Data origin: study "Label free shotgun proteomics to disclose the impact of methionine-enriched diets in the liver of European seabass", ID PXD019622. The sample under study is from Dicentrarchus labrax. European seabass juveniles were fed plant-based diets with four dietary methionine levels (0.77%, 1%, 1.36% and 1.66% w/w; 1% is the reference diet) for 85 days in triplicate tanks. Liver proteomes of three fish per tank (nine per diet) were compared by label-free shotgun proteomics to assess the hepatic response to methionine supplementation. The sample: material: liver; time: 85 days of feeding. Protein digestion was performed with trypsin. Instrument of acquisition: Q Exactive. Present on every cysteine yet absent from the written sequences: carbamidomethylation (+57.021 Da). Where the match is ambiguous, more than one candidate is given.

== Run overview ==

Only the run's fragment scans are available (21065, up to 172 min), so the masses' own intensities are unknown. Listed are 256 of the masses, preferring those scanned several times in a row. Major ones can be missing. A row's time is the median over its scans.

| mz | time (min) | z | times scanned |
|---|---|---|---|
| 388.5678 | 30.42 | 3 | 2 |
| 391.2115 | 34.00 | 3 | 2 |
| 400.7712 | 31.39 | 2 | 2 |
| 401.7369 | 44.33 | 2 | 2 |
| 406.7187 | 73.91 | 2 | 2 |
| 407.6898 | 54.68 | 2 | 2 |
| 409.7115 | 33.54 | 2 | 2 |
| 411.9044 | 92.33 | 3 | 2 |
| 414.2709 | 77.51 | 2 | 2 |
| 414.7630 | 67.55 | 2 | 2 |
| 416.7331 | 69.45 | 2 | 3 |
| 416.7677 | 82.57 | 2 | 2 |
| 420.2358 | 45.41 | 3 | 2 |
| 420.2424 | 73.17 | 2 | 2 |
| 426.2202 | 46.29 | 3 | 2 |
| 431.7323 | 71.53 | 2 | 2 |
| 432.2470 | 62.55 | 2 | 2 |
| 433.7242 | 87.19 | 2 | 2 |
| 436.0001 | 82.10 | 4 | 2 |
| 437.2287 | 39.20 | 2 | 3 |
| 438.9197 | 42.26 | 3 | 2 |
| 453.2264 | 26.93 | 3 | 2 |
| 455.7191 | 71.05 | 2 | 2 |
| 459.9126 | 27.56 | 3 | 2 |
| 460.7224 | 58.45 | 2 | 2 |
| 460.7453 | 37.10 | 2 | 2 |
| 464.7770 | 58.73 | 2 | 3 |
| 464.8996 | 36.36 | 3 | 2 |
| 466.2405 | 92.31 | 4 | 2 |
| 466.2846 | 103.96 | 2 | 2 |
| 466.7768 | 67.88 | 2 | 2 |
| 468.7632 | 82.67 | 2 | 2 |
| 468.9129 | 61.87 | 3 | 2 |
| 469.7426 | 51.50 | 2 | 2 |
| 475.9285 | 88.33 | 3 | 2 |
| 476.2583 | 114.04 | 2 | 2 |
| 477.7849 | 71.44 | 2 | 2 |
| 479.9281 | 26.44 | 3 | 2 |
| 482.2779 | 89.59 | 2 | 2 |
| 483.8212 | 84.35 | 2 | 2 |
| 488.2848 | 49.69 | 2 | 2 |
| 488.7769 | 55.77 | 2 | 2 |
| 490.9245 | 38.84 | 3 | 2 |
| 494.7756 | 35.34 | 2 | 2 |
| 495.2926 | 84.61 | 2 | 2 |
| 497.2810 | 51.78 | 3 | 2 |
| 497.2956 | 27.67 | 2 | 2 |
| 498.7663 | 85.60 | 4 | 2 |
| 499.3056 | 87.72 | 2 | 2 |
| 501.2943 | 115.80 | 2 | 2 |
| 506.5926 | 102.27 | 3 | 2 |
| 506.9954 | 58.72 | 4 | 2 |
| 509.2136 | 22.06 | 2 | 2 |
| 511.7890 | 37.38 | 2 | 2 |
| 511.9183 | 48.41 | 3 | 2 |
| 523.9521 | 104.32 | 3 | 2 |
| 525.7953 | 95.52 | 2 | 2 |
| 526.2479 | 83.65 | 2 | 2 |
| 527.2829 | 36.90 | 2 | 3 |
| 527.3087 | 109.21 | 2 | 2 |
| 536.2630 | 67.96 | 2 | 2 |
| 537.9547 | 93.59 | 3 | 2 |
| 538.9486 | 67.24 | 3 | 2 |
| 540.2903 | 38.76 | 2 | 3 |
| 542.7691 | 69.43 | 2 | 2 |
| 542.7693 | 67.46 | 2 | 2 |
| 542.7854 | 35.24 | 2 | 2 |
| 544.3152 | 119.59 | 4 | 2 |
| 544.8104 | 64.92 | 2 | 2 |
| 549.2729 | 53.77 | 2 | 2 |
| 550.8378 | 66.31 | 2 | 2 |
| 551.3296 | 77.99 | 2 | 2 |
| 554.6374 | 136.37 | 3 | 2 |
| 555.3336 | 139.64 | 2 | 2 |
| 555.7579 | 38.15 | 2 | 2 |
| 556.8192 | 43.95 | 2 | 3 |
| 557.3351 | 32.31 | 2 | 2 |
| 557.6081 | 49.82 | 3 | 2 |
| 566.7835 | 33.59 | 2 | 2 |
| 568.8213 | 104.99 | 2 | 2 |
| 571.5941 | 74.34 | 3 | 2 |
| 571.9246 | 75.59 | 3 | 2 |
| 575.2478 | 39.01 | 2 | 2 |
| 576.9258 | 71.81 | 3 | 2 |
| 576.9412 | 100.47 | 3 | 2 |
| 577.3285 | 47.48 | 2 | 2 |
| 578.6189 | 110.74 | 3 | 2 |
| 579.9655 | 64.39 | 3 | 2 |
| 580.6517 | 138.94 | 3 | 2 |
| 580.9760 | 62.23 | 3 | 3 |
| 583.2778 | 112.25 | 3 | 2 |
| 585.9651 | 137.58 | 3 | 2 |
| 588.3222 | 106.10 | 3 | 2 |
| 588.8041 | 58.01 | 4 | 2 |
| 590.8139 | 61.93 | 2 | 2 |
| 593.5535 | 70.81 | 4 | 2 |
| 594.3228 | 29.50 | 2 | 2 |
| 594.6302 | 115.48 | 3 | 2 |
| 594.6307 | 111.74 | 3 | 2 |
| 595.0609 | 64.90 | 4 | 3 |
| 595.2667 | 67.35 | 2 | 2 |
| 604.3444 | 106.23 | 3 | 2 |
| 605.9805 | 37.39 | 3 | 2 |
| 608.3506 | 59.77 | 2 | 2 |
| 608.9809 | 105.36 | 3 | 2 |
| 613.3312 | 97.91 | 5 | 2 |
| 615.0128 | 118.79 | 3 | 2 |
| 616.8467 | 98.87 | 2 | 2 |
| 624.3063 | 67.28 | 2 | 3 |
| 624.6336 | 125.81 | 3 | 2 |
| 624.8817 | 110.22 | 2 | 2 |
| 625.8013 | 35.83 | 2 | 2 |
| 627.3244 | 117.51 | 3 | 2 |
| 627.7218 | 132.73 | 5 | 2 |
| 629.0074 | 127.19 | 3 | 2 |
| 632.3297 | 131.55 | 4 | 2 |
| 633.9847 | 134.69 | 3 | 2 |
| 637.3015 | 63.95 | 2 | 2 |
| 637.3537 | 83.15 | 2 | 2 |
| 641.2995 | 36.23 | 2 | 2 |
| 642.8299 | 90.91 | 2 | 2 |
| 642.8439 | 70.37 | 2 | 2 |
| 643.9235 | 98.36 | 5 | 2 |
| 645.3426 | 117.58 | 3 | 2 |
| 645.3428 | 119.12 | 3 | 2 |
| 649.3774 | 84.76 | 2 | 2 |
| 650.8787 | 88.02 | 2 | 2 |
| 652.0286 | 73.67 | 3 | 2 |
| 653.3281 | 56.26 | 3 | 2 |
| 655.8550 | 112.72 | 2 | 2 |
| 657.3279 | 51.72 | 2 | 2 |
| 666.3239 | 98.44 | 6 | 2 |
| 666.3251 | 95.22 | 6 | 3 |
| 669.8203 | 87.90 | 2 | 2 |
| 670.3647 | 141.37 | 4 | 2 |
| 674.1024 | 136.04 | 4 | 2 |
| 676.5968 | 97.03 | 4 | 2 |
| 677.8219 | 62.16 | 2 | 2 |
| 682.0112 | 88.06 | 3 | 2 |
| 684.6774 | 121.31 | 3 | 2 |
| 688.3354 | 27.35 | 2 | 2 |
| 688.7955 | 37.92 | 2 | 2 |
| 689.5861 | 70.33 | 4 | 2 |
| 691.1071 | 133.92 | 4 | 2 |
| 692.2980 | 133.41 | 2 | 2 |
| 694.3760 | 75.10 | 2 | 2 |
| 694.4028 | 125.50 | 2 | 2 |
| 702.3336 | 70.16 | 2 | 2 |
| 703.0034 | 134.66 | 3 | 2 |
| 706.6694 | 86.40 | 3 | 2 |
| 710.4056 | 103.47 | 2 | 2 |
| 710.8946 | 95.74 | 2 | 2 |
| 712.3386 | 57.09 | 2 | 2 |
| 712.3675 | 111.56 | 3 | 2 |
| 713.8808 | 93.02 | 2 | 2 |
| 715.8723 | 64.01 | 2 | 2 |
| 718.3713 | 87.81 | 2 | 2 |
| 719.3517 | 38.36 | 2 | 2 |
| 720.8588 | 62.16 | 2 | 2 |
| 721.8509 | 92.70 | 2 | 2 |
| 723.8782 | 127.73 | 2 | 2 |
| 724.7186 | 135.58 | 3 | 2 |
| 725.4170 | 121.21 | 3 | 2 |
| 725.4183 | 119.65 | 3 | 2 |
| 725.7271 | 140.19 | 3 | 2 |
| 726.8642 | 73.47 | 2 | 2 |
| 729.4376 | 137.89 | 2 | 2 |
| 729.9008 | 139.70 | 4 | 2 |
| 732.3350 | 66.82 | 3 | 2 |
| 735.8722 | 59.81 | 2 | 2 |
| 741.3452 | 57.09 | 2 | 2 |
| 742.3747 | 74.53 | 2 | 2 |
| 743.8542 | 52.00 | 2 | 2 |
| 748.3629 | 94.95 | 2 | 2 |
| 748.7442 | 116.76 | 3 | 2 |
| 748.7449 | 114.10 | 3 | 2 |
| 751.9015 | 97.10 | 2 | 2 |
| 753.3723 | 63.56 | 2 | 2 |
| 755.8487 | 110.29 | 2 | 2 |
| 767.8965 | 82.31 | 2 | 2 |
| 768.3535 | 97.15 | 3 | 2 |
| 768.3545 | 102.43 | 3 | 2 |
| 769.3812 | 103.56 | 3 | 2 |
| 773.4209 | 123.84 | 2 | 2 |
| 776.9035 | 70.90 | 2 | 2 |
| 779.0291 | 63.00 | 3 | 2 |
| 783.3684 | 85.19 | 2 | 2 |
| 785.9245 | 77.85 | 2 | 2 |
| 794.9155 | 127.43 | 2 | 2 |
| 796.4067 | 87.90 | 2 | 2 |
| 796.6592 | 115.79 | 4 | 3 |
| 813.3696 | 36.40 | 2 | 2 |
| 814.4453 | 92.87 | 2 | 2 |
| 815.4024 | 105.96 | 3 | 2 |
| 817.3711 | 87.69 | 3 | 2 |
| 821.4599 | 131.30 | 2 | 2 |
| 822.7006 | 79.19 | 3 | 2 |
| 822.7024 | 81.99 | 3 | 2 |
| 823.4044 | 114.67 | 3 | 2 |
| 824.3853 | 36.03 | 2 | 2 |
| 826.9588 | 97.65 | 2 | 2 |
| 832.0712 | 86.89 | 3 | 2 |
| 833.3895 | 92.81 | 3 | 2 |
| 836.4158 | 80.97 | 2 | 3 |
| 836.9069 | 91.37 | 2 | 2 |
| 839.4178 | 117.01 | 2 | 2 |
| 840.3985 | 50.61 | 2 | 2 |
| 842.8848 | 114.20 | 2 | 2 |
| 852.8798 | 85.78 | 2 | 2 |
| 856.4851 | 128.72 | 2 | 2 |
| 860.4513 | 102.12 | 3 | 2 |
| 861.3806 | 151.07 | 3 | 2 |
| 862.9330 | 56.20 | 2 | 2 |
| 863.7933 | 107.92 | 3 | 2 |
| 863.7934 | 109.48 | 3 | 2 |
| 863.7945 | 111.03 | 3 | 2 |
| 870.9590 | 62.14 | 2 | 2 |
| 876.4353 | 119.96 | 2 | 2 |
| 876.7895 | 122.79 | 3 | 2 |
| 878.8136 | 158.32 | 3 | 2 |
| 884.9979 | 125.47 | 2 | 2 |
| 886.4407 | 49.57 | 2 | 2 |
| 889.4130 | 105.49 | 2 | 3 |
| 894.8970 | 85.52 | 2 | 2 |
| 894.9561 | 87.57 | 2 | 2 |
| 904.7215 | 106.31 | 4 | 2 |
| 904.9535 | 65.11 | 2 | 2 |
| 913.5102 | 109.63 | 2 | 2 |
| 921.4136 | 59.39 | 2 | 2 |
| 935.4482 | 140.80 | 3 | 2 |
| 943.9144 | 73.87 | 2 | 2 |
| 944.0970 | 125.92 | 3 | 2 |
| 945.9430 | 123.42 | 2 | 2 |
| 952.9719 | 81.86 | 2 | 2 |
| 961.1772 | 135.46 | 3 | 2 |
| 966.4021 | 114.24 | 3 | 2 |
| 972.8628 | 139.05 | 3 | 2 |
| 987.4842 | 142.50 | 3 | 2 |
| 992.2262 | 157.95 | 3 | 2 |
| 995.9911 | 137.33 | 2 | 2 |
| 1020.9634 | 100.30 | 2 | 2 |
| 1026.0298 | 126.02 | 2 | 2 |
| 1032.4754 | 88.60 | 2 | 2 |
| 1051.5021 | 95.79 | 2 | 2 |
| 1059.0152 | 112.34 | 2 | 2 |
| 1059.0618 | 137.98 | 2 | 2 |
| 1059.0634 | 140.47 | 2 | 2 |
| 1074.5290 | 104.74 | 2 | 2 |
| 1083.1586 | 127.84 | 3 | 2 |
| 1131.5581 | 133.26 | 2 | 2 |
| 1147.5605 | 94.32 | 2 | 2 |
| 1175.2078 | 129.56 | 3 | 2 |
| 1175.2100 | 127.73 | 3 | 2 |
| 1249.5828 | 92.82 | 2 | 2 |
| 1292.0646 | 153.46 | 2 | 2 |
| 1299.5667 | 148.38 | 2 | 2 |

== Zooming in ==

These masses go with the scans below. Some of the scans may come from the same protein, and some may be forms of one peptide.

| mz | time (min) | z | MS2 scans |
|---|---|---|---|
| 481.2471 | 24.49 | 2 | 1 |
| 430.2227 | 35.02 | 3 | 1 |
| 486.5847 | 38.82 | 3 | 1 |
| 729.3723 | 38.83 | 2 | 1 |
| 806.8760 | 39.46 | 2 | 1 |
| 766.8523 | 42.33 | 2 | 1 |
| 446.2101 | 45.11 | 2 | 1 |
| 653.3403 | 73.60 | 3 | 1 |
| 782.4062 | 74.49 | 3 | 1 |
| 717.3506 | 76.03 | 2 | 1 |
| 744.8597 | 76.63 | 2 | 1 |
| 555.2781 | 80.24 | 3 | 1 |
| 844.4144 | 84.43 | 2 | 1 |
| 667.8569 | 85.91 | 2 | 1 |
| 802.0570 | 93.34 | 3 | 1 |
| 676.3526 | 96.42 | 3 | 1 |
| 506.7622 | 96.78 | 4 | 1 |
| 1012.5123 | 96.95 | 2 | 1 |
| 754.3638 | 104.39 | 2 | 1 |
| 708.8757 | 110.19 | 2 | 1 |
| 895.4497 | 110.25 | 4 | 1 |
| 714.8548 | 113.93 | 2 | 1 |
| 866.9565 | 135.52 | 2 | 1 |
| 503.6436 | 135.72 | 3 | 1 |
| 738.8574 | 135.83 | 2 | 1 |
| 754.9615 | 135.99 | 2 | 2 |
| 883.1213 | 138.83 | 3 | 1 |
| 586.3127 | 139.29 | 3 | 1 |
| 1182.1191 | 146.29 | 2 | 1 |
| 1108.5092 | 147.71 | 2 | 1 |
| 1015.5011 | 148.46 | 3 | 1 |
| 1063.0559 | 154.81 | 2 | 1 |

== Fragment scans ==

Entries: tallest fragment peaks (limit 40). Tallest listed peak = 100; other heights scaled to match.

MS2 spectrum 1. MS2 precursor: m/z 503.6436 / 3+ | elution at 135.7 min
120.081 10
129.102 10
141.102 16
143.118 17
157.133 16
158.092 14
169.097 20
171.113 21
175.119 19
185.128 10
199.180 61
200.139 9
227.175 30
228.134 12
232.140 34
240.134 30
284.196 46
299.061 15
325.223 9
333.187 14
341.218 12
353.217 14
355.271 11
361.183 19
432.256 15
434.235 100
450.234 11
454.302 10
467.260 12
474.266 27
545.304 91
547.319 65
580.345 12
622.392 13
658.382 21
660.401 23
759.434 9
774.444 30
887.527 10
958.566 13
Peak identities: 434.235 is y4, 547.319 is y5, 199.180 is a2, 284.196 is b3, 232.140 is y2, 774.444 is y7, 240.134 is int. PAA, 227.175 is b2, 660.401 is y6, 171.113 is int. IG, 169.097 is int. PA, 175.119 is y1, 143.118 is int. IG-CO, 157.133 is int. AL-CO, 141.102 is int. PA-CO, 158.092 is y1-NH3, 353.217 is int. PAAL, 333.187 is y3, 958.566 is y9, 622.392 is b7, 580.345 is int. PAALNL, 228.134 is int. LN, 467.260 is int. PAALN, 341.218 is int. LNL, 185.128 is int. AL, 454.302 is int. LNLI, 887.527 is y8, 200.139 is int. LN-CO
Likeliest peptide: LIGVPAALNLITTGR, probability 99%
Protein: Peroxisomal bifunctional enzyme (ehhadh, A0A8C4NT06)

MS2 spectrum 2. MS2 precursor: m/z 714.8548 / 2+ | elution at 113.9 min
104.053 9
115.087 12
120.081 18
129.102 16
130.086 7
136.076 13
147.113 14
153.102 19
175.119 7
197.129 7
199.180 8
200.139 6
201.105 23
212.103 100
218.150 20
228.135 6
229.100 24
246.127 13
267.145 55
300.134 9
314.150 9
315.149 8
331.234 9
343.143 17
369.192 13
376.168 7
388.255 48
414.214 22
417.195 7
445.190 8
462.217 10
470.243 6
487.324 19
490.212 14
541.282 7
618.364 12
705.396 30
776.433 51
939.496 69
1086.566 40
Peak identities: 212.103 is b3, 939.496 is y9, 776.433 is y8, 388.255 is y4, 1086.566 is y10, 705.396 is y7, 229.100 is int. PM, 201.105 is int. PM-CO, 218.150 is y2, 487.324 is y5, 120.081 is F immonium, 343.143 is b4, 129.102 is y1-H2O, 490.212 is b5, 147.113 is y1, 136.076 is Y immonium, 618.364 is y6, 462.217 is a5, 104.053 is M immonium, 331.234 is y3, 315.149 is a4, 130.086 is y1-NH3, 376.168 is int. PMF, 200.139 is y2-H2O
Likeliest peptide: GGPMFYASMVGLAK, probability 99%
Protein: Peroxisomal bifunctional enzyme (ehhadh, A0A8C4NT06)

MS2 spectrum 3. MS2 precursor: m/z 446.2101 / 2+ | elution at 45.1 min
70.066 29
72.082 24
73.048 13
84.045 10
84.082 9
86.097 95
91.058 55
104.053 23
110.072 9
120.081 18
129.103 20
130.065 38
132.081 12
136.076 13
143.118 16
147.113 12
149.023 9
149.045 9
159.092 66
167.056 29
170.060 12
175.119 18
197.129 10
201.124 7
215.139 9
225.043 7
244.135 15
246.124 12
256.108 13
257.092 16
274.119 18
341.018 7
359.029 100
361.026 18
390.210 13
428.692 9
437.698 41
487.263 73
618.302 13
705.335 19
Peak identities: 487.263 is y5, 159.092 is W immonium, 437.698 is prec-NH3(2+), 70.066 is P immonium, 104.053 is M immonium, 705.335 is y7, 175.119 is y1, 274.119 is b2, 244.135 is y5(2+), 256.108 is b2-H2O, 618.302 is y6, 390.210 is y4, 246.124 is a2
Likeliest peptide: WSMPSGAR, probability 99%
Protein: Peroxisomal bifunctional enzyme (ehhadh, A0A8C4NT06)

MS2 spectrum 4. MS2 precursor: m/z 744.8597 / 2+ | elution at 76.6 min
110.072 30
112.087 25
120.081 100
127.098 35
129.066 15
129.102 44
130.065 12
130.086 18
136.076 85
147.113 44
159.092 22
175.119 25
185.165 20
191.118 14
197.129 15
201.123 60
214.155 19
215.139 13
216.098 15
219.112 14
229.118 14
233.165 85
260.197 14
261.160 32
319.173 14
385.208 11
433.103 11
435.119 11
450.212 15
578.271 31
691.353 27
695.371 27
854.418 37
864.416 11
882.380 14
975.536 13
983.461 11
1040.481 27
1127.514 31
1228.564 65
Peak identities: 120.081 is F immonium, 233.165 is a2, 136.076 is Y immonium, 1228.564 is y11, 854.418 is y7, 261.160 is b2, 578.271 is y5, 1127.514 is y10, 691.353 is y6, 1040.481 is y9, 112.087 is R-NH3 immonium, 175.119 is y1, 197.129 is int. IT-H2O, 450.212 is y4, 319.173 is y3, 215.139 is int. IT, 983.461 is y8
Likeliest peptide: FITSGEYIQMSGR, probability 99%
Protein: Exosome RNA helicase MTR4 (mtrex, A0A8P4GQZ8)

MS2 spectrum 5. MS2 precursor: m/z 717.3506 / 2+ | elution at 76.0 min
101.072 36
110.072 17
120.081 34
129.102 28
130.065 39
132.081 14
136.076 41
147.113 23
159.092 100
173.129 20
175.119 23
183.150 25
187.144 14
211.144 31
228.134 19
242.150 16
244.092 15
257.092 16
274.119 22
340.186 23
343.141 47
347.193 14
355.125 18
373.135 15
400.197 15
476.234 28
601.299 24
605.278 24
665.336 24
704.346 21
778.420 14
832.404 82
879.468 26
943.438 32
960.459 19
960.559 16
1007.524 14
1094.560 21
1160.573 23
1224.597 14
Peak identities: 159.092 is W immonium, 832.404 is y8, 343.141 is b3-H2O, 101.072 is Q immonium, 943.438 is y9-NH3, 476.234 is y4, 129.102 is y1-H2O, 605.278 is y5, 1160.573 is y11, 147.113 is y1, 274.119 is b2, 704.346 is y6, 228.134 is int. GAV, 960.459 is y9, 242.150 is int. LQ, 347.193 is y3
Likeliest peptide: WSSLQGAVEEAEK, probability 99%
Protein: Huntingtin-interacting protein 1-related protein (hip1, A0A8C4DZM6)

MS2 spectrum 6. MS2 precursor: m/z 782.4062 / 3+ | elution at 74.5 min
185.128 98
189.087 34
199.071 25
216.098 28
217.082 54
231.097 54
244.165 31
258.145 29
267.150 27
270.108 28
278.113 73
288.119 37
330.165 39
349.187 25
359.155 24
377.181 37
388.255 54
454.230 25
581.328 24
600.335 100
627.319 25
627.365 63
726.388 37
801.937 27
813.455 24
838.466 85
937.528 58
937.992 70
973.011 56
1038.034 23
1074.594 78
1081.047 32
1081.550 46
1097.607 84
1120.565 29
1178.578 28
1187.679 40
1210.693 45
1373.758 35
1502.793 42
Peak identities: 600.335 is y5, 185.128 is b2, 1097.607 is y10, 973.011 is y18(2+), 217.082 is int. SE, 388.255 is y3, 1081.550 is y20(2+) iso1, 1210.693 is y11, 1502.793 is y13, 288.119 is int. ASE, 1373.758 is y12, 189.087 is int. SE-CO, 1081.047 is y20(2+), 244.165 is a3, 258.145 is y2-NH3, 270.108 is int. ASE-H2O, 216.098 is int. SQ, 199.071 is int. SE-H2O, 454.230 is b5-H2O, 359.155 is int. ASEA
Likeliest peptide: LASEAGSQVEYLGANRVPDLQK, probability 90%
Protein: Uncharacterized protein (A0A8C4EEX6)
Looks chimeric with: GGYVLHVGTVYGTLK, 2+, precursor 782.43. Ions: 278.113 is b3, 377.181 is b4, 581.328 is y5, 838.466 is y8, 1074.594 is y10, 1187.679 is y11

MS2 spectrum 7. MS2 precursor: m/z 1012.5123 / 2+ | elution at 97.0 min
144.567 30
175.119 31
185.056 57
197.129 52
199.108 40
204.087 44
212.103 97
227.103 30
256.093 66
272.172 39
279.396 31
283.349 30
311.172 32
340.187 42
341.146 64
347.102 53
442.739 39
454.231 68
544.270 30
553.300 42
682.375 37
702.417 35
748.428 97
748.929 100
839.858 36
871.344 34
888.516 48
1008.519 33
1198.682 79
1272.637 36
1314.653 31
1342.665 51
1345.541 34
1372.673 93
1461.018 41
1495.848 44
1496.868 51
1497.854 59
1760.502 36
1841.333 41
Peak identities: 212.103 is b2, 1372.673 is y12, 454.231 is b4, 341.146 is b3, 1342.665 is b12, 553.300 is b5, 340.187 is int. PEL, 682.375 is y6
Likeliest peptide: NPELVVGMHFFAPAHVMK, probability 90%
Protein: Peroxisomal bifunctional enzyme (ehhadh, A0A8C4NT06)

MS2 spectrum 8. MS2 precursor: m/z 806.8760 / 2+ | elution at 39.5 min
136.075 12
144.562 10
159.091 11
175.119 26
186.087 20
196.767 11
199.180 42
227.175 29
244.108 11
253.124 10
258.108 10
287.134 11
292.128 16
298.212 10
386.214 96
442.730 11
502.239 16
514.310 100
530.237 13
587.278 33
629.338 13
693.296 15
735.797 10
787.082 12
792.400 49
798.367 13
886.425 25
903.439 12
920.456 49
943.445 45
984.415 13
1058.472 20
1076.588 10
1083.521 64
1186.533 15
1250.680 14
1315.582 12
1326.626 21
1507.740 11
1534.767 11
Peak identities: 514.310 is y5, 386.214 is y4, 1083.521 is y9, 920.456 is y8, 792.400 is y7, 175.119 is y1, 1326.626 is y11, 186.087 is int. GQ, 502.239 is a5, 292.128 is int. YQ, 693.296 is b6, 530.237 is b5, 629.338 is y6, 798.367 is prec-NH3(2+), 984.415 is b8, 136.075 is Y immonium, 903.439 is y8-NH3, 244.108 is int. GW, 159.091 is W immonium, 287.134 is b3
Likeliest peptide: TGQGWYQYDKPGGR, probability 99%
Protein: Peroxisomal bifunctional enzyme (ehhadh, A0A8C4NT06)

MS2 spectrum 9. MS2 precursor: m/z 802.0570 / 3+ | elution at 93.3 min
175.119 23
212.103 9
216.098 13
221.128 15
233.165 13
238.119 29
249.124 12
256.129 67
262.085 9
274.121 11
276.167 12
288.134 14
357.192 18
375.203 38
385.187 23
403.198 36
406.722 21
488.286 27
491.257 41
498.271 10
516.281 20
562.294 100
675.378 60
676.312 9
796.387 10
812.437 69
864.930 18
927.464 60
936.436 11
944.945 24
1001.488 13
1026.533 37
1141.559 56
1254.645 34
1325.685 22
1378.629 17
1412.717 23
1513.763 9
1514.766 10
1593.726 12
Peak identities: 562.294 is y5, 812.437 is y7, 256.129 is b3, 675.378 is y6, 927.464 is y8, 1141.559 is y10, 491.257 is y4, 375.203 is a4, 1026.533 is y9, 403.198 is b4, 1254.645 is y11, 238.119 is b3-H2O, 488.286 is a5, 944.945 is y17(2+), 385.187 is b4-H2O, 1412.717 is y13, 175.119 is y1, 1325.685 is y12, 406.722 is y7(2+), 516.281 is b5, 864.930 is y16(2+), 1378.629 is b13, 221.128 is int. TF-CO, 216.098 is int. TN, 1001.488 is y18(2+), 249.124 is int. TF, 276.167 is y2, 936.436 is y17-NH3(2+), 274.121 is int. LC, 498.271 is b5-H2O, 1514.766 is y14 iso1, 796.387 is prec-NH3(3+), 262.085 is int. CT, 1513.763 is y14, 676.312 is b6
Likeliest peptide: PGTFLCTNTSALDVDHLASQTR, probability 99%
Protein: Peroxisomal bifunctional enzyme (ehhadh, A0A8C4NT06)

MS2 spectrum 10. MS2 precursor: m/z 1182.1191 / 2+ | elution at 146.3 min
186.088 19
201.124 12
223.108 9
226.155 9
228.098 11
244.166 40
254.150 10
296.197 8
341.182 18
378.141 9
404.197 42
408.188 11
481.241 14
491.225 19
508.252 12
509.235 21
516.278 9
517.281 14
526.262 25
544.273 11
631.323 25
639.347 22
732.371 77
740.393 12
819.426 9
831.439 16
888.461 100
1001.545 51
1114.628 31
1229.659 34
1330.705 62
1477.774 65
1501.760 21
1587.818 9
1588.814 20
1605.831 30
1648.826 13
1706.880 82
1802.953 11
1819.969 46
Peak identities: 888.461 is y8, 1706.880 is y15, 732.371 is y6, 1477.774 is y13, 1330.705 is y12, 1001.545 is y9, 1819.969 is y16, 404.197 is y3, 244.166 is y2, 1229.659 is y11, 1114.628 is y10, 1605.831 is y14, 631.323 is y5, 526.262 is b6-H2O, 639.347 is b7-H2O, 1588.814 is y14-NH3, 186.088 is b2, 831.439 is y7, 517.281 is y4, 740.393 is b8-H2O, 201.124 is int. SI, 544.273 is b6, 1802.953 is y16-NH3, 1587.818 is y14-H2O, 226.155 is y2-H2O, 516.278 is a6
Likeliest peptide: GQGTSILTQFTDIIGVTNLCPK, probability 99%
Protein: Tetraspanin (LOC127351907, A0A8P4KKJ0)

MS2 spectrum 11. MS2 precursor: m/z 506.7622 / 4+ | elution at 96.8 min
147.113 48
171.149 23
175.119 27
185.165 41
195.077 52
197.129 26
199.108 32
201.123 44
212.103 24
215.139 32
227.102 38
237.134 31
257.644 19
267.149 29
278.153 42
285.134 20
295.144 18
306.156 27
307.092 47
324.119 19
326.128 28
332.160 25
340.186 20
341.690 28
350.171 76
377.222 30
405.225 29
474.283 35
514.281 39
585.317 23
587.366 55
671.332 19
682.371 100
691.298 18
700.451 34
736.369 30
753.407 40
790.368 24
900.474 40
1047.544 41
Peak identities: 682.371 is y6, 195.077 is b2-NH3, 147.113 is y1, 278.153 is y2, 1047.544 is y9, 753.407 is y7, 900.474 is y8, 514.281 is y4, 227.102 is int. PE, 199.108 is int. PE-CO, 237.134 is int. HV, 736.369 is y13(2+), 377.222 is y3, 267.149 is int. FF-CO, 405.225 is int. PAHV, 326.128 is int. GMH, 341.690 is y6(2+), 306.156 is int. PAH, 212.103 is b2, 585.317 is y5, 340.186 is int. PEL, 285.134 is int. HF, 324.119 is b3-NH3, 257.644 is y4(2+), 295.144 is int. FF
Likeliest peptide: NPELVVGMHFFAPAHVMK, probability 99%
Protein: Peroxisomal bifunctional enzyme (ehhadh, A0A8C4NT06)

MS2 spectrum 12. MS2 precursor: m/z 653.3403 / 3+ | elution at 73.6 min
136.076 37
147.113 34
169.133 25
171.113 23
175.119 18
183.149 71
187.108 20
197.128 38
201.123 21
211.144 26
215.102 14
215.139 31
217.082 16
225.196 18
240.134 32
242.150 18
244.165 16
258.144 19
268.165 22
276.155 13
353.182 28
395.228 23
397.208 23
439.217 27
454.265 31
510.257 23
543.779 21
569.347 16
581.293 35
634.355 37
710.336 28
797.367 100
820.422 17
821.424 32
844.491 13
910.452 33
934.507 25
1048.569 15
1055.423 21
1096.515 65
Peak identities: 797.367 is y7, 183.149 is int. PI-CO, 1096.515 is y10, 197.128 is int. PV, 136.076 is Y immonium, 634.355 is b6-H2O, 581.293 is y5, 147.113 is y1, 910.452 is y8, 240.134 is b2-H2O, 710.336 is y6, 439.217 is y3, 211.144 is int. PI, 169.133 is int. PV-CO, 395.228 is int. PTPV, 171.113 is int. IG, 397.208 is int. PIGE, 510.257 is y4, 268.165 is int. PIG, 201.123 is int. LS, 258.144 is b2, 217.082 is int. SE, 1048.569 is b10, 844.491 is b8-H2O, 276.155 is y2
Likeliest peptide: EKPTPVPIGELSEAAYEK, probability 99%
Protein: Frataxin, mitochondrial (fxn, A0A8P4KC97)

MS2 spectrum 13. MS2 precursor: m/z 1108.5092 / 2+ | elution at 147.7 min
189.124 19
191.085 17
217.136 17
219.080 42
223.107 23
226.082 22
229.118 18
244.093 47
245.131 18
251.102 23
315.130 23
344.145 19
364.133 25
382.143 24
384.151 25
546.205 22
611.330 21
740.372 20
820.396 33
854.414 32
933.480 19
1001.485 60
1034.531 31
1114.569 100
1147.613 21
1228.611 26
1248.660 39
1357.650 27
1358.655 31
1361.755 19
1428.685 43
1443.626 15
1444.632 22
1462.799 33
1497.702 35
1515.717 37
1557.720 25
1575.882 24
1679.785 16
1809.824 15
Peak identities: none made
Likeliest peptide: unknown

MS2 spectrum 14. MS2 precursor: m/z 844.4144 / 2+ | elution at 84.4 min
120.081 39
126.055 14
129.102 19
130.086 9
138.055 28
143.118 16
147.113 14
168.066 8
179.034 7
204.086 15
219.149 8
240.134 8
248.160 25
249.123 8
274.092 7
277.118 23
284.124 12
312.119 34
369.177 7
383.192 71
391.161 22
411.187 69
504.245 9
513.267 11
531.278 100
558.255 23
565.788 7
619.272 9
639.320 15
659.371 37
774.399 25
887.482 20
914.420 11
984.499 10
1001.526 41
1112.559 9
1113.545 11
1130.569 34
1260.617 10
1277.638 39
Peak identities: none made
Likeliest peptide: unidentified

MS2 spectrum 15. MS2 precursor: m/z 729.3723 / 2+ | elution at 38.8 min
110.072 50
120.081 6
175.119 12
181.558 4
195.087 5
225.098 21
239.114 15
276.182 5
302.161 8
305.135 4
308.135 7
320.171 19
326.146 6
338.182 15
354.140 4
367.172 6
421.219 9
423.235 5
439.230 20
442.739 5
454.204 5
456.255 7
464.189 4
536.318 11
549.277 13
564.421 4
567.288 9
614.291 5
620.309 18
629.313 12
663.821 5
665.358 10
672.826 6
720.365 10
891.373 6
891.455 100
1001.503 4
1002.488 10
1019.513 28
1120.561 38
Peak identities: 891.455 is y7, 110.072 is H immonium, 1120.561 is y9, 1019.513 is y8, 225.098 is int. SH, 439.230 is b4, 320.171 is b3-H2O, 620.309 is y10-H2O(2+), 338.182 is b3, 239.114 is int. HT, 549.277 is b5-H2O, 175.119 is y1, 629.313 is y10(2+), 536.318 is y4, 1002.488 is y8-NH3, 720.365 is prec-H2O(2+), 665.358 is y5, 567.288 is b5, 421.219 is b4-H2O, 308.135 is int. SHT-H2O, 367.172 is int. HTQ, 326.146 is int. SHT, 120.081 is F immonium, 672.826 is y11(2+), 663.821 is y11-H2O(2+), 454.204 is int. SHTQ, 423.235 is y3, 1001.503 is y8-H2O
Likeliest peptide: ISHTQPEEITFR, probability 99%
Protein: NTR domain-containing protein (A0A8C4F0G1)

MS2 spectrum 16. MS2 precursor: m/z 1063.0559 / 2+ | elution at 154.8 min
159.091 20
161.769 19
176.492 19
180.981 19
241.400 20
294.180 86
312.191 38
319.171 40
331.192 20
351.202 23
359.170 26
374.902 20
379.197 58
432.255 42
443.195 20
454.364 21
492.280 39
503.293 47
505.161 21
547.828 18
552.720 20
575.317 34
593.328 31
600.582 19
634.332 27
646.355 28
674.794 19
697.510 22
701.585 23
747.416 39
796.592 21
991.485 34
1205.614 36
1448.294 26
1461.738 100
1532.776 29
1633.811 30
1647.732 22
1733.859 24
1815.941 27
Peak identities: 1461.738 is y14, 294.180 is int. PLT-H2O, 379.197 is b4, 503.293 is y5, 432.255 is y4, 319.171 is y3, 747.416 is y7, 492.280 is b5, 312.191 is int. PLT, 1205.614 is y11, 991.485 is y9, 575.317 is b6-H2O, 593.328 is b6, 1633.811 is y16, 1532.776 is y15, 646.355 is b7-H2O, 634.332 is y6, 351.202 is a4
Likeliest peptide: (pyro)-QGLPLTAGAQTLEDLMALSGR, probability 99%
Protein: Phospholipid-transporting ATPase (atp8a2, A0A8C4EJH2)

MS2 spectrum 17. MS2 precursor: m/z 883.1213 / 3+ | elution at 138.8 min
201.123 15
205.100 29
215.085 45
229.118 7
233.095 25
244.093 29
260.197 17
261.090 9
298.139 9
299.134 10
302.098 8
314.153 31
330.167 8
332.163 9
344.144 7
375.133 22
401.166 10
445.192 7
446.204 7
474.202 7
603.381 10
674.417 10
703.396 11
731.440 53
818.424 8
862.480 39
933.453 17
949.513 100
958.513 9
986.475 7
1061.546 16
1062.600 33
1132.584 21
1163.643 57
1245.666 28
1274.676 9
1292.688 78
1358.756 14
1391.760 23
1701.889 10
Peak identities: 949.513 is y18-H2O(2+), 215.085 is b2-H2O, 314.153 is b3-H2O, 205.100 is a2, 244.093 is int. GAD, 1245.666 is y12, 233.095 is b2, 1132.584 is y11, 260.197 is y2, 933.453 is y9, 1061.546 is y10, 201.123 is int. TV, 1358.756 is y13, 703.396 is y7, 401.166 is int. VADD, 1701.889 is y16, 332.163 is b3, 958.513 is y18(2+), 818.424 is y8, 302.098 is int. ADD, 330.167 is int. TLD, 445.192 is int. TLDD, 344.144 is int. LDD, 229.118 is int. LD
Likeliest peptide: MTVADDVTLDDLILAKDDLSGADIK, probability 99%
Protein: 26S proteasome regulatory subunit 4 (PSMC1, A0A8P4GJ19)

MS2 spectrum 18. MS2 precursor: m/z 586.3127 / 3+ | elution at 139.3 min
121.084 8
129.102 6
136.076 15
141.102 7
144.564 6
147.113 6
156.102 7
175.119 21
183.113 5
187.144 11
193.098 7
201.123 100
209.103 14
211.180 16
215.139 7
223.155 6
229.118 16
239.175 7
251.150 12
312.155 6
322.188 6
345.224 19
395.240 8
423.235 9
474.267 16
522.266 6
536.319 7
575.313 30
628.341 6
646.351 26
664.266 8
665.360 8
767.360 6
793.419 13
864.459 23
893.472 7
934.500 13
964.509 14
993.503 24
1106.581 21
Peak identities: 201.123 is a2, 575.313 is y5, 646.351 is y6, 993.503 is y9, 864.459 is y8, 1106.581 is y10, 175.119 is y1, 345.224 is y3, 474.267 is y4, 229.118 is b2, 209.103 is int. AH, 964.509 is b9, 793.419 is y7, 251.150 is int. HL, 187.144 is int. LT-CO, 423.235 is int. TLAH, 893.472 is b8, 215.139 is int. LT, 322.188 is int. LAH, 628.341 is y6-H2O, 312.155 is b3-H2O, 223.155 is int. HL-CO
Likeliest peptide: DLTLAHLEAFATEGLR, probability 99%
Protein: Phospholipid-transporting ATPase (atp8a2, A0A8C4EJH2)

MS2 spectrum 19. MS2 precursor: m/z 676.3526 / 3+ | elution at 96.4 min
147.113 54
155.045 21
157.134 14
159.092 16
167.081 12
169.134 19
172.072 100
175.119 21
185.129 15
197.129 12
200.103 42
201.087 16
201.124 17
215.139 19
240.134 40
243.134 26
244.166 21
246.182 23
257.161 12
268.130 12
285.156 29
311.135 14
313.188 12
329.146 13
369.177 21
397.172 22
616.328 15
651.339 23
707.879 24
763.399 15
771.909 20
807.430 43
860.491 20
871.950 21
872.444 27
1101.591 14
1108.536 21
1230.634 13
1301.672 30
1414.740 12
Peak identities: 172.072 is b2, 147.113 is y1, 807.430 is y15(2+), 200.103 is int. AQ, 1301.672 is y12, 285.156 is b3, 872.444 is y16(2+) iso1, 243.134 is int. LE, 707.879 is y13(2+), 246.182 is y2, 651.339 is y12(2+), 397.172 is b4-NH3, 871.950 is y16(2+), 1108.536 is b11-H2O, 155.045 is b2-NH3, 771.909 is y14(2+), 215.139 is int. LE-CO, 201.087 is int. EA, 185.129 is int. IA, 763.399 is y14-NH3(2+), 157.134 is int. IA-CO, 1101.591 is y10, 311.135 is int. EAQ-H2O, 1230.634 is y11, 329.146 is int. EAQ, 313.188 is int. AQI, 268.130 is b3-NH3, 257.161 is a3
Likeliest peptide: GNLEAQIAEAEERGELAVK, probability 99%
Protein: Keratin 5 (krt5, A0A8C4GPA9) (or a close relative)

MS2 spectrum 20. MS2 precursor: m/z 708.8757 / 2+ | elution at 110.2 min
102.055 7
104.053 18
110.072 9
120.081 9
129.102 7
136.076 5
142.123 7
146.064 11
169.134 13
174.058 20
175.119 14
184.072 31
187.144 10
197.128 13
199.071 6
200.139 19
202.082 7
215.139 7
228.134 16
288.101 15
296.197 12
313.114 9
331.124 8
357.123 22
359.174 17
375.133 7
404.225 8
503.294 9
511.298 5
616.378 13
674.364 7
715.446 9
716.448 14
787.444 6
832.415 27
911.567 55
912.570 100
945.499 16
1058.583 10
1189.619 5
Peak identities: 832.415 is y8, 200.139 is a2, 104.053 is M immonium, 359.174 is b3, 228.134 is b2, 945.499 is y9, 175.119 is y1, 1058.583 is y10, 102.055 is E immonium, 1189.619 is y11
Likeliest peptide: NLMLLGATAIEDR, probability 90%
Protein: Phospholipid-transporting ATPase (atp8a2, A0A8C4EJH2)

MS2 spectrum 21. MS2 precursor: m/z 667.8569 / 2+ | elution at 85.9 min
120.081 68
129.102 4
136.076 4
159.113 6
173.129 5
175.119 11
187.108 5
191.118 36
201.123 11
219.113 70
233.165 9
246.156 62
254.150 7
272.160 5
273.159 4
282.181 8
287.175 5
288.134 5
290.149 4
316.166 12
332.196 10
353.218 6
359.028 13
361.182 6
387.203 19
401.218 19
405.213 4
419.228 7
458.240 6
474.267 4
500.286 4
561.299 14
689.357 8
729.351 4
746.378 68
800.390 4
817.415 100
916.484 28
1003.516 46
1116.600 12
Peak identities: 817.415 is y8, 219.113 is b2, 120.081 is F immonium, 746.378 is y7, 246.156 is y2, 1003.516 is y10, 191.118 is a2, 916.484 is y9, 401.218 is b4-H2O, 561.299 is y5, 1116.600 is y11, 175.119 is y1, 201.123 is int. LS, 332.196 is b3, 689.357 is y6, 254.150 is int. ALS-H2O, 419.228 is b4, 361.182 is y3, 159.113 is int. SV-CO, 187.108 is int. SV, 272.160 is int. ALS, 173.129 is int. LS-CO, 729.351 is y7-NH3, 500.286 is b5-H2O, 474.267 is y4, 800.390 is y8-NH3
Likeliest peptide: FALSVAGQSLDAR, probability 99%
Protein: Peroxisomal bifunctional enzyme (ehhadh, A0A8C4NT06)

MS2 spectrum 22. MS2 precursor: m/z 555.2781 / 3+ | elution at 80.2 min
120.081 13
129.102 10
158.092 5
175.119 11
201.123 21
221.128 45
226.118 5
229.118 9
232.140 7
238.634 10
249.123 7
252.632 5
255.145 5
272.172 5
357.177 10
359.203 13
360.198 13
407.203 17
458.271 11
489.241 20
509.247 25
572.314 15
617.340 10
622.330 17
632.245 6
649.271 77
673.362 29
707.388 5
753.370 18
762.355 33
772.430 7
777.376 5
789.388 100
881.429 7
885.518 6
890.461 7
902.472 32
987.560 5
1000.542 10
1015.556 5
Peak identities: 789.388 is b7, 649.271 is y5, 762.355 is y6, 902.472 is b8, 201.123 is int. DL-CO, 489.241 is y4, 407.203 is b3, 360.198 is y3, 175.119 is y1, 617.340 is b5, 229.118 is int. DL, 232.140 is y2, 632.245 is y5-NH3, 1015.556 is b9, 252.632 is b4(2+), 987.560 is a9, 158.092 is y1-NH3
Likeliest peptide: RYSPLGDLLCEQGR, probability 99%
Protein: Peroxisomal bifunctional enzyme (ehhadh, A0A8C4NT06)
Looks chimeric with: TFGLDKDLVTNVSPR, 3+, precursor 554.63. Ions: 249.123 is b2, 272.172 is y2, 359.203 is y3, 458.271 is y4, 572.314 is y5, 673.362 is y6, 772.430 is y7, 777.376 is b7, 885.518 is y8, 890.461 is b8, 1000.542 is y9

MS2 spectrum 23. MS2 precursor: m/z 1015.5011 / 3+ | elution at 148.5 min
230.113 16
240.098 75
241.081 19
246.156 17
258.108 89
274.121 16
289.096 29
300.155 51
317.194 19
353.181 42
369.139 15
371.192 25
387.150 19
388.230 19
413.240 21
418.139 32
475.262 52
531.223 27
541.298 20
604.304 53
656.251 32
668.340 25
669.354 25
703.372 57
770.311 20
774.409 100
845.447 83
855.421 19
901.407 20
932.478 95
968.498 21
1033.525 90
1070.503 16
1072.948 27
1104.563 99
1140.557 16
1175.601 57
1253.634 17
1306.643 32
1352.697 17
Peak identities: 774.409 is y8, 1104.563 is y12, 932.478 is y10, 1033.525 is y11, 258.108 is int. EQ, 845.447 is y9, 240.098 is int. EQ-H2O, 703.372 is y7, 1175.601 is y13, 604.304 is y6, 475.262 is y5, 300.155 is b3, 353.181 is int. ELQ-H2O, 1306.643 is y14, 669.354 is b6, 371.192 is int. ELQ, 413.240 is b4, 968.498 is b9, 541.298 is b5, 388.230 is y4, 387.150 is int. EQE, 855.421 is b8, 317.194 is y3, 1253.634 is b12, 1352.697 is b13, 246.156 is y2, 274.121 is int. MAA, 1140.557 is b11, 230.113 is int. SAA, 369.139 is int. EQE-H2O
Likeliest peptide: GLELQQGELGDLVEQEMAATSAAVESAAAR, probability 99%
Protein: Huntingtin-interacting protein 1-related protein (hip1, A0A8C4DZM6)

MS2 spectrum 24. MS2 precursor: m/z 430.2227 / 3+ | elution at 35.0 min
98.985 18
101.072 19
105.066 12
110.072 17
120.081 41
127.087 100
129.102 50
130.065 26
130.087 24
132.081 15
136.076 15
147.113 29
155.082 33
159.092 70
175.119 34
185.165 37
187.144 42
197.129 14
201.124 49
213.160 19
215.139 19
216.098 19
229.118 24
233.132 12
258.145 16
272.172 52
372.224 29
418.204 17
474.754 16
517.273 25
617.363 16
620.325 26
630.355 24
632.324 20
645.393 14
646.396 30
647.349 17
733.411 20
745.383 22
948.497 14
Peak identities: 127.087 is a2, 159.092 is W immonium, 129.102 is y1-H2O, 155.082 is b2, 147.113 is y1, 620.325 is y5, 130.087 is y1-NH3, 733.411 is y6, 101.072 is Q immonium, 258.145 is y2-H2O, 474.754 is y8(2+), 948.497 is y8
Likeliest peptide: GPWSQLSKEEK, probability 99%
Protein: Cytochrome c oxidase subunit 4 (LOC127377540, A0A8C4HR45)

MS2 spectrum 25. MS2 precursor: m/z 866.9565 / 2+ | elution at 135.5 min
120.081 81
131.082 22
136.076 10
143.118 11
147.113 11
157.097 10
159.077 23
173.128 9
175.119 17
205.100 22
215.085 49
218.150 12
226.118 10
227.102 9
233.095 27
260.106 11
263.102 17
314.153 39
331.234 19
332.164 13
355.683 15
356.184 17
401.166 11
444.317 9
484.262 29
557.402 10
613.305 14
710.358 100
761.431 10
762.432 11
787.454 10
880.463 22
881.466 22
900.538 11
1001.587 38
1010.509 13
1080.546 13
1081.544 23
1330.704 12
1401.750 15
Relative to scan 17, this peptide measures about 914.44 Da lighter. Shared peaks include scan 17's b2 and b3. Shifted by that mass: that scan's y13 to 444.317 (y4 here), y16 to 787.454 (y7 here).
Peak identities: 215.085 is b2-H2O, 314.153 is b3-H2O, 1001.587 is y9, 233.095 is b2, 205.100 is a2, 331.234 is y3, 1401.750 is y13, 332.164 is b3, 1330.704 is y12, 218.150 is y2, 900.538 is y8, 401.166 is int. VADD, 147.113 is y1, 787.454 is y7, 557.402 is y5, 444.317 is y4
Likeliest peptide: MTVADDVTLDDLILAK, probability 99%
Protein: 26S proteasome regulatory subunit 4 (PSMC1, A0A8P4GJ19)
Looks chimeric with: SAFDSTMETMQYPQIHTIAIIAEGIPEAHTR, 4+, precursor 865.42. Ions: 159.077 is b2, 175.119 is y1, 484.262 is y4, 613.305 is y5, 710.358 is y6, 880.463 is y8, 1080.546 is y10

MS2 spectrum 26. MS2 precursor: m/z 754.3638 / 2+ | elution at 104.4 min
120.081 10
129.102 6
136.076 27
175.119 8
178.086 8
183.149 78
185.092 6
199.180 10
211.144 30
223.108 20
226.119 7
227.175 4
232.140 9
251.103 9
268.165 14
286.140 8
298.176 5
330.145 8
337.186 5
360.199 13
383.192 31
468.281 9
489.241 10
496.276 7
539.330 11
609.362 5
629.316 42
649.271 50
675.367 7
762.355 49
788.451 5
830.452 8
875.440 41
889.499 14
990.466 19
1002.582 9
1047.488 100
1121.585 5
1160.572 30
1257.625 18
Against scan 22, the neutral mass is about 156.10 Da lighter. The peaks in common include that scan's y1, y2, y3, y4, y5 and y6. Moved by the same mass: scan 22's b3 to 251.103 (b2 here).
Peak identities: 1047.488 is y9, 183.149 is int. PL-CO, 649.271 is y5, 762.355 is y6, 629.316 is y11(2+), 875.440 is y7, 383.192 is int. PLGD, 211.144 is int. PL, 1160.572 is y10, 136.076 is Y immonium, 223.108 is a2, 990.466 is y8, 1257.625 is y11, 268.165 is int. PLG, 360.199 is y3, 489.241 is y4, 199.180 is int. LL-CO, 232.140 is y2, 251.103 is b2, 175.119 is y1, 286.140 is int. LGD, 330.145 is b3-H2O, 496.276 is int. PLGDL, 185.092 is int. SP, 609.362 is int. PLGDLL, 298.176 is int. SPL, 227.175 is int. LL
Likeliest peptide: YSPLGDLLCEQGR, probability 99%
Protein: Peroxisomal bifunctional enzyme (ehhadh, A0A8C4NT06)

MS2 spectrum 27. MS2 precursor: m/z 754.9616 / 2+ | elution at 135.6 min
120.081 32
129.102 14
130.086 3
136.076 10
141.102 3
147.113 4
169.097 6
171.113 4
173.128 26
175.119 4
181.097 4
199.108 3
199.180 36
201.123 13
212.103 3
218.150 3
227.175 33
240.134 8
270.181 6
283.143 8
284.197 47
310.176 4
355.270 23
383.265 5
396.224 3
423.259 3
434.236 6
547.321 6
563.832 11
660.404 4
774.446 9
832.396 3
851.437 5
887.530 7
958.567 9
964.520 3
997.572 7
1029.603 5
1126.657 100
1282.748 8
Same neutral mass as scan 1, at another charge and at about the same time. Shared peaks include that scan's b3, y1, y4, y5, y6, y7, y8 and y9.
Peak identities: 1126.657 is y11, 284.197 is b3, 199.180 is a2, 227.175 is b2, 355.270 is a4, 563.832 is y11(2+), 774.446 is y7, 958.567 is y9, 240.134 is int. PAA, 1282.748 is y13, 887.530 is y8, 547.321 is y5, 270.181 is int. IGV, 169.097 is int. PA, 434.236 is y4, 383.265 is b4, 1029.603 is y10, 171.113 is int. IG, 660.404 is y6, 175.119 is y1, 141.102 is int. PA-CO
Likeliest peptide: LIGVPAALNLITTGR, probability 99%
Protein: Peroxisomal bifunctional enzyme (ehhadh, A0A8C4NT06)

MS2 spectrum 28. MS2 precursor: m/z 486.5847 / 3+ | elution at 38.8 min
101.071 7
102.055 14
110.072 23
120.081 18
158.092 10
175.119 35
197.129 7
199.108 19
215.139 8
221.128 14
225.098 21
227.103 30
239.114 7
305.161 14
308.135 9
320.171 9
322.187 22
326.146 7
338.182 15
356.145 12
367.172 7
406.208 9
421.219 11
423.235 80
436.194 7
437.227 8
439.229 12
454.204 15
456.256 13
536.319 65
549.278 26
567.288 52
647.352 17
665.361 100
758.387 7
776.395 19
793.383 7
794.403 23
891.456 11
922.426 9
The same neutral mass as scan 15, in a different charge state and at about the same time. The peaks in common include scan 15's b3, b4, b5, y1, y3, y4, y5 and y7.
Peak identities: 665.361 is y5, 423.235 is y3, 536.319 is y4, 567.288 is b5, 175.119 is y1, 227.103 is int. PE, 549.278 is b5-H2O, 110.072 is H immonium, 794.403 is y6, 322.187 is y2, 225.098 is int. SH, 776.395 is y6-H2O, 199.108 is int. PE-CO, 120.081 is F immonium, 647.352 is y5-H2O, 454.204 is int. SHTQ, 338.182 is b3, 305.161 is y2-NH3, 102.055 is E immonium, 439.229 is b4, 356.145 is int. PEE, 421.219 is b4-H2O, 891.456 is y7, 158.092 is y1-NH3, 308.135 is int. SHT-H2O, 406.208 is y3-NH3, 320.171 is b3-H2O, 922.426 is b8, 215.139 is int. IT, 437.227 is y7-H2O(2+), 197.129 is int. IT-H2O, 326.146 is int. SHT, 239.114 is int. HT, 101.071 is Q immonium, 367.172 is int. HTQ, 793.383 is b7
Likeliest peptide: ISHTQPEEITFR, probability 99%
Protein: NTR domain-containing protein (A0A8C4F0G1)

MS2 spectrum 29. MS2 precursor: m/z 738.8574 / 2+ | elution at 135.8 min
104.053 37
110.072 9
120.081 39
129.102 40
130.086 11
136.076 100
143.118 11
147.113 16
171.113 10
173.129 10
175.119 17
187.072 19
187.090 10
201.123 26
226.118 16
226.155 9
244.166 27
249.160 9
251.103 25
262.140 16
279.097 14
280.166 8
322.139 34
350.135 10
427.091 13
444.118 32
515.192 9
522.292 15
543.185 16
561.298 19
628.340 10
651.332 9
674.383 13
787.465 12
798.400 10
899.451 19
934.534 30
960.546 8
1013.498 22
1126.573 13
Peak identities: none made
Likeliest peptide: none found

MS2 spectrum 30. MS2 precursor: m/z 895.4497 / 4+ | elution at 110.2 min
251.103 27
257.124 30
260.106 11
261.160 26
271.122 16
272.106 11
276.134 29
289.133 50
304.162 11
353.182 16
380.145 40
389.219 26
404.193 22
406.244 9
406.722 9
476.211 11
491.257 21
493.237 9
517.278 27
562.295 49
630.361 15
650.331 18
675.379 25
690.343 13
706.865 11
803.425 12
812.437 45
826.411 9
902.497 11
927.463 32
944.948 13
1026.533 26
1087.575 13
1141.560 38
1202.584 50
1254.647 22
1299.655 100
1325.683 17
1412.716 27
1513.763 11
Against scan 9, this peptide measures about 1174.62 Da heavier. The peaks in common include that scan's y8, y9, y10, y11, y12, y13, y14 and y17(2+).
Peak identities: 1202.584 is y22(2+), 289.133 is int. CK, 562.295 is y5, 812.437 is y7, 1141.560 is y10, 927.463 is y8, 257.124 is int. QQ, 276.134 is int. FQ, 1412.716 is y13, 517.278 is b4, 261.160 is b2, 1026.533 is y9, 389.219 is b3, 675.379 is y6, 1254.647 is y11, 404.193 is int. FQQ, 491.257 is y4, 1325.683 is y12, 630.361 is b5, 944.948 is y17(2+), 260.106 is int. VC, 706.865 is y13(2+), 1513.763 is y14, 406.722 is y7(2+)
Likeliest peptide: IFQQLSAVCKPGTFLCTNTSALDVDHLASQTR, probability 99%
Protein: Peroxisomal bifunctional enzyme (ehhadh, A0A8C4NT06)

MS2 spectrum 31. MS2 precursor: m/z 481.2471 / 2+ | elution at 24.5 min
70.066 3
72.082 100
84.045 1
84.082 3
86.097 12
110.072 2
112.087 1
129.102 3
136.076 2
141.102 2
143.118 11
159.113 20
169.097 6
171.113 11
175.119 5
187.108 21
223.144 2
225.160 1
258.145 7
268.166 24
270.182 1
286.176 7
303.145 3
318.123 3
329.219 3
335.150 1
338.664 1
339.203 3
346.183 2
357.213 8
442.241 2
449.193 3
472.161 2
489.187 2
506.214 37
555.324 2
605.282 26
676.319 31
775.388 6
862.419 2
Peak identities: 72.082 is V immonium, 506.214 is y4, 676.319 is y6, 605.282 is y5, 268.166 is b3-H2O, 187.108 is b2, 159.113 is a2, 143.118 is int. VA-CO, 171.113 is int. VA, 357.213 is b4, 286.176 is b3, 258.145 is int. SVA, 775.388 is y7, 169.097 is b2-H2O, 175.119 is y1, 339.203 is b4-H2O, 449.193 is y3, 303.145 is y5(2+), 329.219 is a4, 318.123 is y2-NH3, 489.187 is y4-NH3, 862.419 is y8, 338.664 is y6(2+), 112.087 is R-NH3 immonium, 270.182 is int. VAV, 335.150 is y2
Likeliest peptide: VSVAVGNCR, probability 99%
Protein: Peroxisomal bifunctional enzyme (ehhadh, A0A8C4NT06)

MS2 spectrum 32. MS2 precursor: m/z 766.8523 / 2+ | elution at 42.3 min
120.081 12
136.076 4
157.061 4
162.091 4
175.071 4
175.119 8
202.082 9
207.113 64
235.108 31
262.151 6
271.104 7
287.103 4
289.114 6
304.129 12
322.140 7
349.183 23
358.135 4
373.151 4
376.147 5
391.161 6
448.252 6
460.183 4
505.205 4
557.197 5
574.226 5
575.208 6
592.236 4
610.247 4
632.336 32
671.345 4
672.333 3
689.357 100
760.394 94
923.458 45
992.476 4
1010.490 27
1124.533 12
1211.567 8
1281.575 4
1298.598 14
Peak identities: 689.357 is y7, 760.394 is y8, 207.113 is a2, 923.458 is y9, 632.336 is y6, 235.108 is b2, 1010.490 is y10, 349.183 is y3, 1298.598 is y13, 120.081 is F immonium, 1124.533 is y11, 304.129 is b3-H2O, 202.082 is int. SN, 1211.567 is y12, 175.119 is y1, 271.104 is int. SSN-H2O, 322.140 is b3, 391.161 is b4-H2O, 289.114 is int. SSN, 262.151 is y2, 448.252 is y4, 376.147 is int. SSNS, 592.236 is b6-H2O, 136.076 is Y immonium, 505.205 is b5-H2O, 1281.575 is y13-NH3, 175.071 is int. SS, 671.345 is y7-H2O, 992.476 is y10-H2O, 157.061 is int. SS-H2O, 610.247 is b6, 672.333 is y7-NH3
Likeliest peptide: SFSSNSYAGPSVSSR, probability 99%
Protein: Keratin 5 (krt5, A0A8C4GPA9) (or a close relative)

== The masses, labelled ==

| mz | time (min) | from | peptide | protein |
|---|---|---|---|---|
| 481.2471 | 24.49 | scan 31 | VSVAVGNCR | ehhadh |
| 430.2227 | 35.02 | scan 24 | GPWSQLSKEEK | Cytochrome c oxidase subunit 4 (A0A8C4HR45) |
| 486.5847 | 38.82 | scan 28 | ISHTQPEEITFR | NTR domain-containing protein (A0A8C4F0G1) |
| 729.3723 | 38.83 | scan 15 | ISHTQPEEITFR | NTR domain-containing protein (A0A8C4F0G1) |
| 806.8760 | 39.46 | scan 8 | TGQGWYQYDKPGGR | ehhadh |
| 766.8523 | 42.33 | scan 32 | SFSSNSYAGPSVSSR | krt5 (or a close relative) |
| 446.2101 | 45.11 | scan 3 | WSMPSGAR | ehhadh |
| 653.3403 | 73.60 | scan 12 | EKPTPVPIGELSEAAYEK | fxn |
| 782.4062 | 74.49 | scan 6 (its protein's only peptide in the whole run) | LASEAGSQVEYLGANRVPDLQK | Uncharacterized protein (A0A8C4EEX6) (rests on one peptide) |
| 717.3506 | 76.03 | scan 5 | WSSLQGAVEEAEK | hip1 |
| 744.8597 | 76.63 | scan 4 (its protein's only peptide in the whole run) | FITSGEYIQMSGR | mtrex (rests on one peptide) |
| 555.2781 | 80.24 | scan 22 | RYSPLGDLLCEQGR | ehhadh |
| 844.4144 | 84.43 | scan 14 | not assigned | - |
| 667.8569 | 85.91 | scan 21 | FALSVAGQSLDAR | ehhadh |
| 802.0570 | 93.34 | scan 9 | PGTFLCTNTSALDVDHLASQTR | ehhadh |
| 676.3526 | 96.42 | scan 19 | GNLEAQIAEAEERGELAVK | krt5 (or a close relative) |
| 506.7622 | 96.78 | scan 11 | NPELVVGMHFFAPAHVMK | ehhadh |
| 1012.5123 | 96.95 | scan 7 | NPELVVGMHFFAPAHVMK | ehhadh |
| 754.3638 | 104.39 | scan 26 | YSPLGDLLCEQGR | ehhadh |
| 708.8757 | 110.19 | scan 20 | NLMLLGATAIEDR | atp8a2 |
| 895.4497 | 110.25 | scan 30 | IFQQLSAVCKPGTFLCTNTSALDVDHLASQTR | ehhadh |
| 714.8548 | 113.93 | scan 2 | GGPMFYASMVGLAK | ehhadh |
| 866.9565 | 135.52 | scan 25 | MTVADDVTLDDLILAK | PSMC1 |
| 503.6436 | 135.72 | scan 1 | LIGVPAALNLITTGR | ehhadh |
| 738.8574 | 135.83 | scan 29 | not assigned | - |
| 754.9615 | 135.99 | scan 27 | LIGVPAALNLITTGR | ehhadh |
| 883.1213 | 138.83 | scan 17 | MTVADDVTLDDLILAKDDLSGADIK | PSMC1 |
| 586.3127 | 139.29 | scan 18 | DLTLAHLEAFATEGLR | atp8a2 |
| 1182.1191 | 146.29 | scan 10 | GQGTSILTQFTDIIGVTNLCPK | Tetraspanin (A0A8P4KKJ0) |
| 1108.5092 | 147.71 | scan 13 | not assigned | - |
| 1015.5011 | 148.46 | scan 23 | GLELQQGELGDLVEQEMAATSAAVESAAAR | hip1 |
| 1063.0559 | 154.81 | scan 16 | (pyro)-QGLPLTAGAQTLEDLMALSGR | atp8a2 |

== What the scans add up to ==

- Scans 1, 2, 3, 7, 8, 9, 11, 21, 22, 26, 27, 30 and 31: 11 peptides of Peroxisomal bifunctional enzyme (ehhadh, A0A8C4NT06). These scans cover residues 141-155, 183-195, 280-287, 388-437, 465-473, 553-566, 571-584 and 657-670 of its 719 residues.
- Scans 5 and 23: 2 peptides of Huntingtin-interacting protein 1-related protein (hip1, A0A8C4DZM6). These scans cover residues 642-654 and 792-821 of its 1124 residues.
- Scans 16, 18 and 20: 3 peptides of Phospholipid-transporting ATPase (atp8a2, A0A8C4EJH2). These scans cover residues 217-237, 611-626 and 671-683 of its 1188 residues.
- Scans 17 and 25: 2 peptides of 26S proteasome regulatory subunit 4 (PSMC1, A0A8P4GJ19). These scans cover residues 355-379 of its 423 residues.
- Scans 19 and 32: 2 peptides of Keratin 5 (krt5, A0A8C4GPA9). These scans cover residues 20-34 and 363-381 of its 469 residues.